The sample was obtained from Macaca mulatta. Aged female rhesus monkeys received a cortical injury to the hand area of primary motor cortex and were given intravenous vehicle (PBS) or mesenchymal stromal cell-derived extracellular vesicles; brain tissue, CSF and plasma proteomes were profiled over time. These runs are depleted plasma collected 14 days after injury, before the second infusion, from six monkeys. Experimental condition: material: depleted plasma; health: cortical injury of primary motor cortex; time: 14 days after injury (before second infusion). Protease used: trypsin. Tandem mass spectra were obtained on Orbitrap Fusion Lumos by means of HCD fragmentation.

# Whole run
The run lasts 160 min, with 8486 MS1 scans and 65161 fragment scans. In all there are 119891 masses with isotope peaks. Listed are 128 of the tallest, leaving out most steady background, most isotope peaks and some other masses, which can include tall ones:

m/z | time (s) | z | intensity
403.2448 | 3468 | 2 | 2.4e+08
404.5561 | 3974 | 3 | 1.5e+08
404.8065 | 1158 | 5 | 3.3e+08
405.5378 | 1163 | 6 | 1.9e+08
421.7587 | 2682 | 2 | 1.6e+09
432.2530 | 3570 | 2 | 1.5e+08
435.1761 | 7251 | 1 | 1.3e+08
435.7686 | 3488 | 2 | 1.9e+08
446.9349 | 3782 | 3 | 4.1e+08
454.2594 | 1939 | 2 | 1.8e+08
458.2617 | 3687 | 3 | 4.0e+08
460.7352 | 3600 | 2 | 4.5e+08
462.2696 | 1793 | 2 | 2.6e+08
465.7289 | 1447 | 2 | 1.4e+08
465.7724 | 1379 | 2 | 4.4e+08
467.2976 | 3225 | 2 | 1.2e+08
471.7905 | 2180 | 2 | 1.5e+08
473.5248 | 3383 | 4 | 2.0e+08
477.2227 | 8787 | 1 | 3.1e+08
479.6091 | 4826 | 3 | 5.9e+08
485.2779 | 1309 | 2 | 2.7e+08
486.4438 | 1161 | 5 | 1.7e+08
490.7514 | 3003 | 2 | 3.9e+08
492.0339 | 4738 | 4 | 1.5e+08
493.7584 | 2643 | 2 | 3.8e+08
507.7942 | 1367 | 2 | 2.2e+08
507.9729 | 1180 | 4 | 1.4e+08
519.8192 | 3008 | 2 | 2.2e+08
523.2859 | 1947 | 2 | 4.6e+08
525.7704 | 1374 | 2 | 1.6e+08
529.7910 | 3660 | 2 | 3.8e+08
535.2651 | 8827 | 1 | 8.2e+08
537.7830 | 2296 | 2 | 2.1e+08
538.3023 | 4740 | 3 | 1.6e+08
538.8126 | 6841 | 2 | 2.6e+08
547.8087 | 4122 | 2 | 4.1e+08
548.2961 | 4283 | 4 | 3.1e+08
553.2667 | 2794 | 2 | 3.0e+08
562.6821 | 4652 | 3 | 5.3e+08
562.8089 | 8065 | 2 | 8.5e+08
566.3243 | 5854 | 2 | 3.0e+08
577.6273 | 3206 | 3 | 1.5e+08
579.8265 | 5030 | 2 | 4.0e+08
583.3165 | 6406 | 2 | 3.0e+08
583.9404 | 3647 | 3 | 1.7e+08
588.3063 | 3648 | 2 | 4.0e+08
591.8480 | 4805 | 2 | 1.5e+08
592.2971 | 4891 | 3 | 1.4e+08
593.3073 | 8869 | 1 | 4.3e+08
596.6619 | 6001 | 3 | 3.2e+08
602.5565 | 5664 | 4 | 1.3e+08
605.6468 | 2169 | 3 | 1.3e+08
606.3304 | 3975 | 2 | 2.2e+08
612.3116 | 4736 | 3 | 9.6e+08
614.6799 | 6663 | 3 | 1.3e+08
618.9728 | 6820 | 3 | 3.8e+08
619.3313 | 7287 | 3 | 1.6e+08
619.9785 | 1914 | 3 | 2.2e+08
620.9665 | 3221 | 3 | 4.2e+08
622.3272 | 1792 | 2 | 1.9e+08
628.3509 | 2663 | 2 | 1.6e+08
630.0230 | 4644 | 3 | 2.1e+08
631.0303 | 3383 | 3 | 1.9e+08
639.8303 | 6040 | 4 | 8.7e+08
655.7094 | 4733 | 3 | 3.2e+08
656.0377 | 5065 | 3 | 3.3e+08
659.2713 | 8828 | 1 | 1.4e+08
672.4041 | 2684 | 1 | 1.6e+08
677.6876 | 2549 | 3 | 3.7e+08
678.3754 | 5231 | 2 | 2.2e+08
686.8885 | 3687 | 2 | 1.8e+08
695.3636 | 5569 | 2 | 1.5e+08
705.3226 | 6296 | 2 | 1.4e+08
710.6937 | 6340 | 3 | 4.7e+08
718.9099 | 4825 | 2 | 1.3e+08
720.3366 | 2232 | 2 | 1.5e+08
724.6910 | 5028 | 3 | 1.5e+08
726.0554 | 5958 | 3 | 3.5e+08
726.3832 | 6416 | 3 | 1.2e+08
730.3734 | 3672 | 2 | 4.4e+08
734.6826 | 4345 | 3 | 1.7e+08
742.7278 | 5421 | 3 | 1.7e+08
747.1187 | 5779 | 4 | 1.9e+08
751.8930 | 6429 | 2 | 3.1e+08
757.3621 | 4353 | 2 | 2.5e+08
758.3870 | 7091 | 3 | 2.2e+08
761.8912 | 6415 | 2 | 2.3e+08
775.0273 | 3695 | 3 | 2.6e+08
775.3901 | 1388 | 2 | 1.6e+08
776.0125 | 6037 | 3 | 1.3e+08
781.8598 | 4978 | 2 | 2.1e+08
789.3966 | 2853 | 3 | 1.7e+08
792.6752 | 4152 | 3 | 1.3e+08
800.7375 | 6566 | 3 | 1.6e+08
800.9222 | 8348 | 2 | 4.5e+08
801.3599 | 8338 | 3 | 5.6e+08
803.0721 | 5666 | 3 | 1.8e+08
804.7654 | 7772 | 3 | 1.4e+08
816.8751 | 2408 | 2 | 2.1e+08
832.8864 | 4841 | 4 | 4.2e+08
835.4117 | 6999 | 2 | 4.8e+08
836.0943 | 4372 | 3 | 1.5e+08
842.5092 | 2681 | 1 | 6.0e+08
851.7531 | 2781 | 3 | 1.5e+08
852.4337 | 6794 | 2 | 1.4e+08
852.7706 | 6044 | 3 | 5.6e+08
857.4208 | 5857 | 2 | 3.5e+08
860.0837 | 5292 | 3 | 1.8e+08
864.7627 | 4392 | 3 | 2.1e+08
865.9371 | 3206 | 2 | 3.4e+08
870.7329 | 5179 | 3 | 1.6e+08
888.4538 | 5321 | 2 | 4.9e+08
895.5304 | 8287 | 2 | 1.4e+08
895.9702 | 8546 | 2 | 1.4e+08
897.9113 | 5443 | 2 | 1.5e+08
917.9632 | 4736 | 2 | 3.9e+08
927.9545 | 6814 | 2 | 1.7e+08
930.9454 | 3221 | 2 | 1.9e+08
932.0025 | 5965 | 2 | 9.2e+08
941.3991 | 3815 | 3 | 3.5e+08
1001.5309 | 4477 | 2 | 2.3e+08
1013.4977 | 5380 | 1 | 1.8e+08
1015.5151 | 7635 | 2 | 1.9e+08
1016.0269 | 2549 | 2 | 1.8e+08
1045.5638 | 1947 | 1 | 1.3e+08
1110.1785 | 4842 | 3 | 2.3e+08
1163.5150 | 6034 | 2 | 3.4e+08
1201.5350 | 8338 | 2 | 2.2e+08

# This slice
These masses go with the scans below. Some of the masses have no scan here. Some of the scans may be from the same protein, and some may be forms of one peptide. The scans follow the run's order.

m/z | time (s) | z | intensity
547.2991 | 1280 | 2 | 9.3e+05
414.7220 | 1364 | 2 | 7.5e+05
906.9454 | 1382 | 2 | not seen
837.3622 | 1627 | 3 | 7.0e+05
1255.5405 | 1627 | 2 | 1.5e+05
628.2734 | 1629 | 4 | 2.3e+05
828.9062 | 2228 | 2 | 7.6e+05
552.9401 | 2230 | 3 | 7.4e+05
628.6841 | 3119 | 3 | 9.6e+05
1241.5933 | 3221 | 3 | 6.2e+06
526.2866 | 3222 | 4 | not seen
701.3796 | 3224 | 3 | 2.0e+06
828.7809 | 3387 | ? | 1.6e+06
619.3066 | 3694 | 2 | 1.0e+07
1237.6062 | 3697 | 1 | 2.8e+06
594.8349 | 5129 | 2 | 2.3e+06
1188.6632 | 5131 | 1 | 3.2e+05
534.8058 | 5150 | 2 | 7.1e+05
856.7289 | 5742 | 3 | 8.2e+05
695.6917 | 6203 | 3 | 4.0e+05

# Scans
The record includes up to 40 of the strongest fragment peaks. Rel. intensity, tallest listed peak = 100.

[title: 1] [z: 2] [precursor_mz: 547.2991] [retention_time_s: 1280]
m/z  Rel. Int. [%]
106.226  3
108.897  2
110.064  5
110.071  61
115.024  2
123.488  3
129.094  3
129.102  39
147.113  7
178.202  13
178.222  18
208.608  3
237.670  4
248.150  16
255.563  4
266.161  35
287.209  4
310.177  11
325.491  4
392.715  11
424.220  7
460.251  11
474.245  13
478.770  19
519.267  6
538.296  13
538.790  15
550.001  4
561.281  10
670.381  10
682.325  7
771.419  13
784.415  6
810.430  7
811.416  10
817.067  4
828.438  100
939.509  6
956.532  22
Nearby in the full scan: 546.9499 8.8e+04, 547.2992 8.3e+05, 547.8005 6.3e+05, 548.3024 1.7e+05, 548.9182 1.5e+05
Likeliest peptide: HKGPLHNYK
ID confidence: 99%
Other possibilities: nothing close
Peak identities: [(110.07, "imm. H"), (129.10, "y1-H2O"), (147.11, "y1"), (248.15, "b2-H2O"), (266.16, "b2"), (310.18, "y2"), (392.72, "b7^2"), (424.22, "y3"), (474.25, "b8^2"), (478.77, "y8^2"), (538.30, "precursor-H2O^2"), (538.79, "precursor-NH3^2"), (561.28, "y4"), (670.38, "b6"), (771.42, "y6"), (784.42, "b7"), (811.42, "y7-NH3"), (828.44, "y7"), (939.51, "y8-NH3"), (956.53, "y8")]

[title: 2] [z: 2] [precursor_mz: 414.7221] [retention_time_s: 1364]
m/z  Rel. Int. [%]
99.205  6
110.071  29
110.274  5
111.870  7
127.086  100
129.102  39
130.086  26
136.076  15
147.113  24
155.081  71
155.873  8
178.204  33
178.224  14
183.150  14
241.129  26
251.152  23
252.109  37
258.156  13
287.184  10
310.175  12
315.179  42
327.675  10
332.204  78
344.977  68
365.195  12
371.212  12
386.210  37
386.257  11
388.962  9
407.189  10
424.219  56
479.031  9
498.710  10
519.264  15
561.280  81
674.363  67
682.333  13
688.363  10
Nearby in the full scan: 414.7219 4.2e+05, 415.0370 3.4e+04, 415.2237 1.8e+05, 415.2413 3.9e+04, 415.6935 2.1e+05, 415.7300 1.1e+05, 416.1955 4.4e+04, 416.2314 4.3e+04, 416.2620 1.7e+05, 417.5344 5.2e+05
Relative to scan 1, the neutral mass is about 265.15 Da lighter. The peaks in common include scan 1's y1, y2, y3 and y4. Moved by the same mass: that scan's b7 to 519.26 (b5 here).
Likeliest peptide: GPLHNYK
ID confidence: 99%
Other possibilities: nothing close
Peak identities: [(110.07, "imm. H"), (127.09, "a2"), (129.10, "y1-H2O"), (130.09, "y1-NH3"), (136.08, "imm. Y"), (147.11, "y1"), (155.08, "b2"), (251.15, "internal LH"), (252.11, "internal HN"), (310.18, "y2"), (365.20, "internal LHN"), (386.21, "y6^2"), (407.19, "y3-NH3"), (424.22, "y3"), (519.26, "b5"), (561.28, "y4"), (674.36, "y5"), (682.33, "b6")]

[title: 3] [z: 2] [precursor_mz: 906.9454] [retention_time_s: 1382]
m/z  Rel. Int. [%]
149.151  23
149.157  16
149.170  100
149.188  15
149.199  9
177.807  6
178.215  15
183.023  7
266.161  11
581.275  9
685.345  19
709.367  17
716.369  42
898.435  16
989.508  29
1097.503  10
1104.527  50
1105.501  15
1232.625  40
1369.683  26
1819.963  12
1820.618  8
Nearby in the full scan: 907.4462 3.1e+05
Likeliest peptide: DSLQHKDSSVPNTGTAR
ID confidence: 90%
Other possibilities: nothing close
Peak identities: [(266.16, "internal HK"), (581.28, "b5"), (685.35, "y13^2"), (709.37, "b6"), (716.37, "y7"), (898.44, "precursor-NH3^2"), (989.51, "y10"), (1104.53, "y11"), (1232.63, "y12"), (1369.68, "y13")]

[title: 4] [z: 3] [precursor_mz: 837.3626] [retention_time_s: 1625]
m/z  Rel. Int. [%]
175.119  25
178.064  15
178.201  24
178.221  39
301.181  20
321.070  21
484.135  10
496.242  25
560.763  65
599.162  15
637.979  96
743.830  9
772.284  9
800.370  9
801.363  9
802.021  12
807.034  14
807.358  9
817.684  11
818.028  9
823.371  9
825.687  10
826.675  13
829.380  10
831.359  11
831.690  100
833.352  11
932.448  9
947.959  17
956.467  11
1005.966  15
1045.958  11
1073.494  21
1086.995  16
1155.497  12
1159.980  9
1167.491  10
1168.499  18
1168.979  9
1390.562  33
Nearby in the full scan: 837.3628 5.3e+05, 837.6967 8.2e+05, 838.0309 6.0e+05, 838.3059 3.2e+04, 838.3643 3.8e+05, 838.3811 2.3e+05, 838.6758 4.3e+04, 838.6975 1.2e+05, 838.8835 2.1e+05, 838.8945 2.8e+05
Likeliest peptide: C[Carbamidomethyl]C[Carbamidomethyl]YDGVRINHDETC[Carbamidomethyl]EQRAAR
ID confidence: 90%
Other possibilities: nothing close
Peak identities: [(175.12, "y1"), (301.18, "y5^2"), (321.07, "b2"), (484.14, "b3"), (496.24, "y8^2"), (560.76, "y9^2"), (599.16, "b4"), (743.83, "y12^2"), (800.37, "y13^2"), (831.36, "precursor-H2O^3"), (831.69, "precursor-NH3^3"), (947.96, "y16-NH3^2"), (956.47, "y16^2"), (1087.00, "y18-NH3^2"), (1159.98, "b19-NH3^2"), (1168.50, "b19^2"), (1390.56, "b11")]

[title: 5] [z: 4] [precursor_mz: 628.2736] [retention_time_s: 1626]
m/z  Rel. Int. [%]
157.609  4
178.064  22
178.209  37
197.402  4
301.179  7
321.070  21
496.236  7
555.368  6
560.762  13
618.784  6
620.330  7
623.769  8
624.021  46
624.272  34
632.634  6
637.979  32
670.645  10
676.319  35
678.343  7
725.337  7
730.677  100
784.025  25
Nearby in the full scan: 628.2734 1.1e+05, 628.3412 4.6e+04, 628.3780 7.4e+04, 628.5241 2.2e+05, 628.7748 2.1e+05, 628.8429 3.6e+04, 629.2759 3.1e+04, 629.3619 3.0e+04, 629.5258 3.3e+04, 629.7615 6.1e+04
The same neutral mass as scan 4, at another charge and at about the same time. Recurring here: that scan's b2, y5^2, y8^2 and y9^2.
Likeliest peptide: C[Carbamidomethyl]C[Carbamidomethyl]YDGVRINHDETC[Carbamidomethyl]EQRAAR
ID confidence: 90%
Other possibilities: nothing close
Peak identities: [(301.18, "y5^2"), (321.07, "b2"), (496.24, "y8^2"), (560.76, "y9^2"), (623.77, "precursor-H2O^4"), (624.02, "precursor-NH3^4"), (624.27, "precursor-NH3^4+i"), (637.98, "y16^3"), (676.32, "y17^3"), (730.68, "y18^3"), (784.03, "y19^3")]

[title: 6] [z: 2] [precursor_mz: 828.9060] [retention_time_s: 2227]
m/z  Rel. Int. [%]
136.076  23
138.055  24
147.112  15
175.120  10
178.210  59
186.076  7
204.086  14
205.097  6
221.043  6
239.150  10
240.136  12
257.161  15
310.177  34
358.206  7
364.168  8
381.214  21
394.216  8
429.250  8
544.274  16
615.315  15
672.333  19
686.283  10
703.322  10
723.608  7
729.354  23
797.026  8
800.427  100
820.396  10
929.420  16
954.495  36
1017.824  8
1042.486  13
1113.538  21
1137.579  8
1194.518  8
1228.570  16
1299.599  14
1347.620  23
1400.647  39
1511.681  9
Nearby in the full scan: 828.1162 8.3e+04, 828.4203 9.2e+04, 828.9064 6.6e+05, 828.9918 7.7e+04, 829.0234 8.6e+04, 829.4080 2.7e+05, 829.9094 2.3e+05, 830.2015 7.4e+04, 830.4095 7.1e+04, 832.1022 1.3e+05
Likeliest peptide: KQTAC[Carbamidomethyl]NPEIAYAYK
ID confidence: 99%
Other possibilities: nothing close
Peak identities: [(136.08, "imm. Y"), (147.11, "y1"), (239.15, "b2-H2O"), (240.14, "b2-NH3"), (257.16, "b2"), (310.18, "y2"), (358.21, "b3"), (381.21, "y3"), (429.25, "b4"), (544.27, "y4"), (615.32, "y5"), (686.28, "b6-NH3"), (703.32, "b6"), (820.40, "precursor-NH3^2"), (929.42, "b8"), (954.50, "y8"), (1042.49, "b9"), (1113.54, "b10"), (1228.57, "y10"), (1299.60, "y11"), (1347.62, "b12"), (1400.65, "y12"), (1511.68, "y13-NH3")]

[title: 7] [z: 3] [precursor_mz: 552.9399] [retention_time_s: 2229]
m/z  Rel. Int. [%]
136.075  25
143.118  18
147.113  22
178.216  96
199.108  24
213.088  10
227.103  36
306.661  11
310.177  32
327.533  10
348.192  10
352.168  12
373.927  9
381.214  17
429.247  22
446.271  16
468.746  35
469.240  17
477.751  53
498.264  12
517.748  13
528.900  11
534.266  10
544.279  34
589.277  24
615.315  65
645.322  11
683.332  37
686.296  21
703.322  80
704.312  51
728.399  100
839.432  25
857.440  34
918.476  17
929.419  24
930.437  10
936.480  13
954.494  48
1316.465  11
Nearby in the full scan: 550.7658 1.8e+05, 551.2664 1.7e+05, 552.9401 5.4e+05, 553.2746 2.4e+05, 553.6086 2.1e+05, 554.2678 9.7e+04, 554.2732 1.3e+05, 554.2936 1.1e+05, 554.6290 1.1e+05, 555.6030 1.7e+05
The same neutral mass as scan 6, at another charge and at about the same time. Recurring here: scan 6's b6, b8, y1, y2, y3, y4, y5 and y8.
Likeliest peptide: KQTAC[Carbamidomethyl]NPEIAYAYK
ID confidence: 99%
Other possibilities: nothing close
Peak identities: [(136.08, "imm. Y"), (147.11, "y1"), (199.11, "internal PE-CO"), (227.10, "internal PE"), (310.18, "y2"), (348.19, "internal IAY"), (352.17, "b6^2"), (381.21, "y3"), (429.25, "b4"), (468.75, "y8-H2O^2"), (469.24, "y8-NH3^2"), (477.75, "y8^2"), (544.28, "y4"), (589.28, "b5"), (615.32, "y5"), (645.32, "internal PEIAYA"), (686.30, "b6-NH3"), (703.32, "b6"), (728.40, "y6"), (839.43, "y7-H2O"), (857.44, "y7"), (929.42, "b8"), (936.48, "y8-H2O"), (954.49, "y8")]

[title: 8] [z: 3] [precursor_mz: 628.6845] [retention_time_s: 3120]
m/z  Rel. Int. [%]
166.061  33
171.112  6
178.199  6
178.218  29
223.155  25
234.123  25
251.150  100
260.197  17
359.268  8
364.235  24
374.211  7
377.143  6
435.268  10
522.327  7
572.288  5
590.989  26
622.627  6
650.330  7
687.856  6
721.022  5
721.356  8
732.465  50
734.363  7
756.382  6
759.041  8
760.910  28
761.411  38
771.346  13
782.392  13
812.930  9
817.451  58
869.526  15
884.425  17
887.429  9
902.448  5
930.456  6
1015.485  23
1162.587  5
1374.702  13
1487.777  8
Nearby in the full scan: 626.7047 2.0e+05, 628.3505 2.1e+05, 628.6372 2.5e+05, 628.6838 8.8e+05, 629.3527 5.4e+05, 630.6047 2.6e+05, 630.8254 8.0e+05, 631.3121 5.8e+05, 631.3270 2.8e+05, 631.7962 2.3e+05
Likeliest peptide: IHIGSSYEKHPLYVLK
ID confidence: 99%
Other possibilities: nothing close
Peak identities: [(171.11, "internal IG"), (223.16, "a2"), (251.15, "b2"), (260.20, "y2"), (359.27, "y3"), (364.24, "b3"), (374.21, "internal PLY"), (435.27, "y7^2"), (522.33, "y4"), (590.99, "y15^3"), (732.47, "y6"), (760.91, "y13^2"), (761.41, "y13^2+i"), (812.93, "b14^2"), (817.45, "y14^2"), (869.53, "y7"), (887.43, "b8")]

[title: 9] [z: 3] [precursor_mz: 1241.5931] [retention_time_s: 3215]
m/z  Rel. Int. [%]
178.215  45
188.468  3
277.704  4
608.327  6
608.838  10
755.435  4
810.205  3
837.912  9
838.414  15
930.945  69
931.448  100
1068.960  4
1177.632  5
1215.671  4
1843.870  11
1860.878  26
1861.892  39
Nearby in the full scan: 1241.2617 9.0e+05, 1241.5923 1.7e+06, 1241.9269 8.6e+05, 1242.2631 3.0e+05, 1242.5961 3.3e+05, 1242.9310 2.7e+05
Likeliest peptide: unknown

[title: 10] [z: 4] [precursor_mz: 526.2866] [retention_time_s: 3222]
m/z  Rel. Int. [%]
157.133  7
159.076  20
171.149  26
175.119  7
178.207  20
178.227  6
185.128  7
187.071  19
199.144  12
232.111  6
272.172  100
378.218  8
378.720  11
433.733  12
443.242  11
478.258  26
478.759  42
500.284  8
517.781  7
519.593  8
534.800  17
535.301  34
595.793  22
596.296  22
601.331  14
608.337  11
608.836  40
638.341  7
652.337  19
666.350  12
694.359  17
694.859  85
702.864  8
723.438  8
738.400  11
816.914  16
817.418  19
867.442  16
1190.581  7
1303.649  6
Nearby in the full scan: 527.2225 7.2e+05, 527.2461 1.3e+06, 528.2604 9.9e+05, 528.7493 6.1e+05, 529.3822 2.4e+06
Likeliest peptide: VVPEGVKRESYSGITLDPR
ID confidence: 90%
Other possibilities: nothing close
Peak identities: [(171.15, "a2"), (175.12, "y1"), (199.14, "b2"), (272.17, "y2"), (500.28, "y4"), (601.33, "y5"), (666.35, "b12^2"), (694.86, "b13^2")]

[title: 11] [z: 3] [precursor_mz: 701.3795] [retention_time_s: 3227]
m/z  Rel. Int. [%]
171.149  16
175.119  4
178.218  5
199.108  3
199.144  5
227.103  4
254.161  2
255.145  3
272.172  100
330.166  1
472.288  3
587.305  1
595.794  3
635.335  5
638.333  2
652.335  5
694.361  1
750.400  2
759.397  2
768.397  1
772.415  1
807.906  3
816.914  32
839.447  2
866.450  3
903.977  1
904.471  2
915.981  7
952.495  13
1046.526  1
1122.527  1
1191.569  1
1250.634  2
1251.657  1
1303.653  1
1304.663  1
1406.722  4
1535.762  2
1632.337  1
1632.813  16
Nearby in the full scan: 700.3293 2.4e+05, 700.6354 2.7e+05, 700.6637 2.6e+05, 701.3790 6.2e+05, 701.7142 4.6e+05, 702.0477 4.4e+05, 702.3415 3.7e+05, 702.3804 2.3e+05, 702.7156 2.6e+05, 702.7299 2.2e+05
The same neutral mass as scan 10, in a different charge state and at about the same time. Shared peaks include that scan's b2, y1 and y2.
Likeliest peptide: VVPEGVKRESYSGITLDPR
ID confidence: 90%
Other possibilities: nothing close
Peak identities: [(171.15, "a2"), (175.12, "y1"), (199.11, "internal PE-CO"), (199.14, "b2"), (227.10, "internal PE"), (254.16, "y2-H2O"), (255.15, "y2-NH3"), (272.17, "y2"), (330.17, "internal TLD"), (635.34, "y17^3"), (839.45, "y15^2"), (903.98, "y16^2"), (915.98, "b17^2"), (952.50, "y17^2")]

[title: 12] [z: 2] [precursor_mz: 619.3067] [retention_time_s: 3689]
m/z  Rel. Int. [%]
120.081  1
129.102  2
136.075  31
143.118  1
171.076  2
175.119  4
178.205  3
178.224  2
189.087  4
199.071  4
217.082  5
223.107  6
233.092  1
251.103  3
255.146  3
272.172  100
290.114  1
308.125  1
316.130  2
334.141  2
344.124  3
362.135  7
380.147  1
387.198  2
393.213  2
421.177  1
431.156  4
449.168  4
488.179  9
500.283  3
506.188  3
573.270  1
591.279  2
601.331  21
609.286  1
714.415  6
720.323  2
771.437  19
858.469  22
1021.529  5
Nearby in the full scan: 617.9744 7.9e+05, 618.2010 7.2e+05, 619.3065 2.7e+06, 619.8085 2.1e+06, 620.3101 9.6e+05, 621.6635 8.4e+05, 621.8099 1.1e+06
Against scan 10, this peptide measures about 864.52 Da lighter. The peaks in common include that scan's y1, y2, y4 and y5.
Likeliest peptide: ESYSGITLDPR
ID confidence: 99%
Other possibilities: nothing close
Peak identities: [(136.08, "imm. Y"), (175.12, "y1"), (189.09, "a2"), (199.07, "b2-H2O"), (217.08, "b2"), (223.11, "internal SY-CO"), (233.09, "internal SY-H2O"), (251.10, "internal SY"), (255.15, "y2-NH3"), (272.17, "y2"), (290.11, "internal YSG-H2O"), (308.13, "internal YSG"), (362.14, "b3-H2O"), (380.15, "b3"), (387.20, "y3"), (449.17, "b4-H2O"), (500.28, "y4"), (506.19, "b5-H2O"), (601.33, "y5"), (714.42, "y6"), (720.32, "b7-H2O"), (771.44, "y7"), (858.47, "y8"), (1021.53, "y9")]

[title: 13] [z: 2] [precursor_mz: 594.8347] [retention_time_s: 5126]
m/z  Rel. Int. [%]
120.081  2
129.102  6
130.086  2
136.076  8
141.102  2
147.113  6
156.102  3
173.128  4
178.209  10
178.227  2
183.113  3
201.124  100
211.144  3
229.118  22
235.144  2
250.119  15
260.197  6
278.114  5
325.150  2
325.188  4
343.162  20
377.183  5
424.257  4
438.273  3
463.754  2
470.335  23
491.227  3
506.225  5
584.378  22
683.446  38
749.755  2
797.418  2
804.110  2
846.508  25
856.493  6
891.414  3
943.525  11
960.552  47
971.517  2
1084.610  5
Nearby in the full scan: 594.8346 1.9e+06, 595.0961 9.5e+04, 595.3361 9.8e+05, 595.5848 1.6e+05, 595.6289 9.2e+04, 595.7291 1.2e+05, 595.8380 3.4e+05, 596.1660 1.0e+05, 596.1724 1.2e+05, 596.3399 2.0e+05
Likeliest peptide: DINYVNPIIK
ID confidence: 99%
Other possibilities: nothing close
Peak identities: [(129.10, "y1-H2O"), (130.09, "y1-NH3"), (136.08, "imm. Y"), (147.11, "y1"), (201.12, "a2"), (211.14, "internal PI"), (229.12, "b2"), (250.12, "internal NY-CO"), (260.20, "y2"), (278.11, "internal NY"), (325.15, "b3-H2O"), (325.19, "internal NPI"), (343.16, "b3"), (377.18, "internal NYV"), (424.26, "internal VNPI"), (438.27, "internal NPII"), (470.34, "y4"), (491.23, "internal NYVN"), (506.23, "b4"), (584.38, "y5"), (683.45, "y6"), (846.51, "y7"), (943.53, "y8-NH3"), (960.55, "y8")]

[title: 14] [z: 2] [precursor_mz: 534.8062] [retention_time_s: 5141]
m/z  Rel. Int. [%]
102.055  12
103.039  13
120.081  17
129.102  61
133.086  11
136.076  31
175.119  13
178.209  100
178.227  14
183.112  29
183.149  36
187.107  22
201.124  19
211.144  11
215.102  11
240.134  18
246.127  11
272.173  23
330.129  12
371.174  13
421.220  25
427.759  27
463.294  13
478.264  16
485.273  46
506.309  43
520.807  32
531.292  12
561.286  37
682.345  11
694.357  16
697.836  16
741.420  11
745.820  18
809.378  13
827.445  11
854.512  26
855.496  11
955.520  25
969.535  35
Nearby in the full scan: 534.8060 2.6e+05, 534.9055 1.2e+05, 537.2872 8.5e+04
Likeliest peptide: VDIIQDLPR
ID confidence: 95%
Other possibilities: nothing close
Peak identities: [(175.12, "y1"), (187.11, "a2"), (215.10, "b2"), (272.17, "y2"), (427.76, "y7^2"), (485.27, "y8^2"), (741.42, "y6"), (854.51, "y7"), (969.54, "y8")]

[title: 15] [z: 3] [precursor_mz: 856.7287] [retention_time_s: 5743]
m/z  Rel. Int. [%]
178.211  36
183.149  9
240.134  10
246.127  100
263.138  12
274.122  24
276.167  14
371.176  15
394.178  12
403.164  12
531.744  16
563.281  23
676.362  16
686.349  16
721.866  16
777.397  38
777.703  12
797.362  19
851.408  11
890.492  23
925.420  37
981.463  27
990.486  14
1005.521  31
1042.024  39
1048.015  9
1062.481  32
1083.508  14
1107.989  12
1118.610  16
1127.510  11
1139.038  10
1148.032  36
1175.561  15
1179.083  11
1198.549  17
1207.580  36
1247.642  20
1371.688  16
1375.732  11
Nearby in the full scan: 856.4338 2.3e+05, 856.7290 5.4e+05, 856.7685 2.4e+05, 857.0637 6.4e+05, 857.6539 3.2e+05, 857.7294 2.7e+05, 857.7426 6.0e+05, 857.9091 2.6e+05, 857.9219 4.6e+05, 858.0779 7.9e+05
Likeliest peptide: C[Carbamidomethyl]IEADC[Carbamidomethyl]GQMQKELDLTISAETR
ID confidence: 99%
Other possibilities: nothing close
Peak identities: [(246.13, "a2"), (274.12, "b2"), (276.17, "y2"), (403.16, "b3"), (563.28, "y5"), (676.36, "y6"), (777.40, "y7"), (890.49, "y8"), (981.46, "y17-H2O^2"), (990.49, "y17^2"), (1005.52, "y9"), (1083.51, "y19^2"), (1118.61, "y10"), (1139.04, "y20-H2O^2"), (1148.03, "y20^2"), (1247.64, "y11"), (1375.73, "y12")]

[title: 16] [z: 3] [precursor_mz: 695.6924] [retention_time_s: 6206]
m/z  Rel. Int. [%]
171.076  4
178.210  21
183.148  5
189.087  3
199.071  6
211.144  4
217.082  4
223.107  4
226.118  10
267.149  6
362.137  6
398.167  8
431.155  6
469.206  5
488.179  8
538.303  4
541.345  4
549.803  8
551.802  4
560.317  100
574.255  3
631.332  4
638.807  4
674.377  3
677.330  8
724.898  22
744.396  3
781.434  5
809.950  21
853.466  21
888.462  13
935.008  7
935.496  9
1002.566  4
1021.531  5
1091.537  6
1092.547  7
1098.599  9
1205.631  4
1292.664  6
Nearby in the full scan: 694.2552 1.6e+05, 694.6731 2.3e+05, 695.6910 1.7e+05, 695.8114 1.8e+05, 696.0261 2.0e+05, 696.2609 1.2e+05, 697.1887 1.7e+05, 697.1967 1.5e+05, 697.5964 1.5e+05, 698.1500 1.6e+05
Likeliest peptide: ESYSGITLDPRGIYGTISR
ID confidence: 90%
Other possibilities: nothing close
Peak identities: [(189.09, "a2"), (199.07, "b2-H2O"), (217.08, "b2"), (362.14, "b3-H2O"), (551.80, "y10-NH3^2"), (560.32, "y10^2"), (638.81, "b12^2"), (674.38, "y12^2"), (724.90, "y13^2"), (781.43, "y14^2"), (809.95, "y15^2"), (853.47, "y16^2")]

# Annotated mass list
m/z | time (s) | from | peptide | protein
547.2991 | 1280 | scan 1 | HKGPLHNYK | Complement C5 (F7GHV1)
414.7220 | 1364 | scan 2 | GPLHNYK | Complement C5 (F7GHV1)
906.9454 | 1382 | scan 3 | DSLQHKDSSVPNTGTAR | Complement C5 (F7GHV1)
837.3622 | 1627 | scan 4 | C[Carbamidomethyl]C[Carbamidomethyl]YDGVRINHDETC[Carbamidomethyl]EQRAAR | Complement C5 (F7GHV1)
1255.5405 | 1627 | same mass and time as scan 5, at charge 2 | C[Carbamidomethyl]C[Carbamidomethyl]YDGVRINHDETC[Carbamidomethyl]EQRAAR | Complement C5 (F7GHV1)
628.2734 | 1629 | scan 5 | C[Carbamidomethyl]C[Carbamidomethyl]YDGVRINHDETC[Carbamidomethyl]EQRAAR | Complement C5 (F7GHV1)
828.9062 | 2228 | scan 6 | KQTAC[Carbamidomethyl]NPEIAYAYK | Complement C5 (F7GHV1)
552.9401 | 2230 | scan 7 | KQTAC[Carbamidomethyl]NPEIAYAYK | Complement C5 (F7GHV1)
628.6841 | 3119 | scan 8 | IHIGSSYEKHPLYVLK | ZC3H13
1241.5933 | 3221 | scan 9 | unlabelled | -
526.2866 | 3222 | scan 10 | VVPEGVKRESYSGITLDPR | Complement C5 (F7GHV1)
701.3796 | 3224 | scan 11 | VVPEGVKRESYSGITLDPR | Complement C5 (F7GHV1)
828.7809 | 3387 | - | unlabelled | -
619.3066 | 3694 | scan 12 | ESYSGITLDPR | Complement C5 (F7GHV1)
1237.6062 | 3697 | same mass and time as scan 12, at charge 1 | ESYSGITLDPR | Complement C5 (F7GHV1)
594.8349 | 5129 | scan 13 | DINYVNPIIK | Complement C5 (F7GHV1)
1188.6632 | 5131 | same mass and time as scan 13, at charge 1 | DINYVNPIIK | Complement C5 (F7GHV1)
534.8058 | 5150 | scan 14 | VDIIQDLPR | TTN
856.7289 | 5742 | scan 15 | C[Carbamidomethyl]IEADC[Carbamidomethyl]GQMQKELDLTISAETR | Complement C5 (F7GHV1)
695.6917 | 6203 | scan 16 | ESYSGITLDPRGIYGTISR | Complement C5 (F7GHV1)

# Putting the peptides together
- Scans 1, 2, 3, 4, 5, 6, 7, 10, 11, 12, 13, 15 and 16: 10 peptides of Complement C5 (C5, F7GHV1). These scans cover residues 698-717, 929-955, 1230-1246, 1263-1272, 1319-1327 and 1527-1562 of its 1676 residues.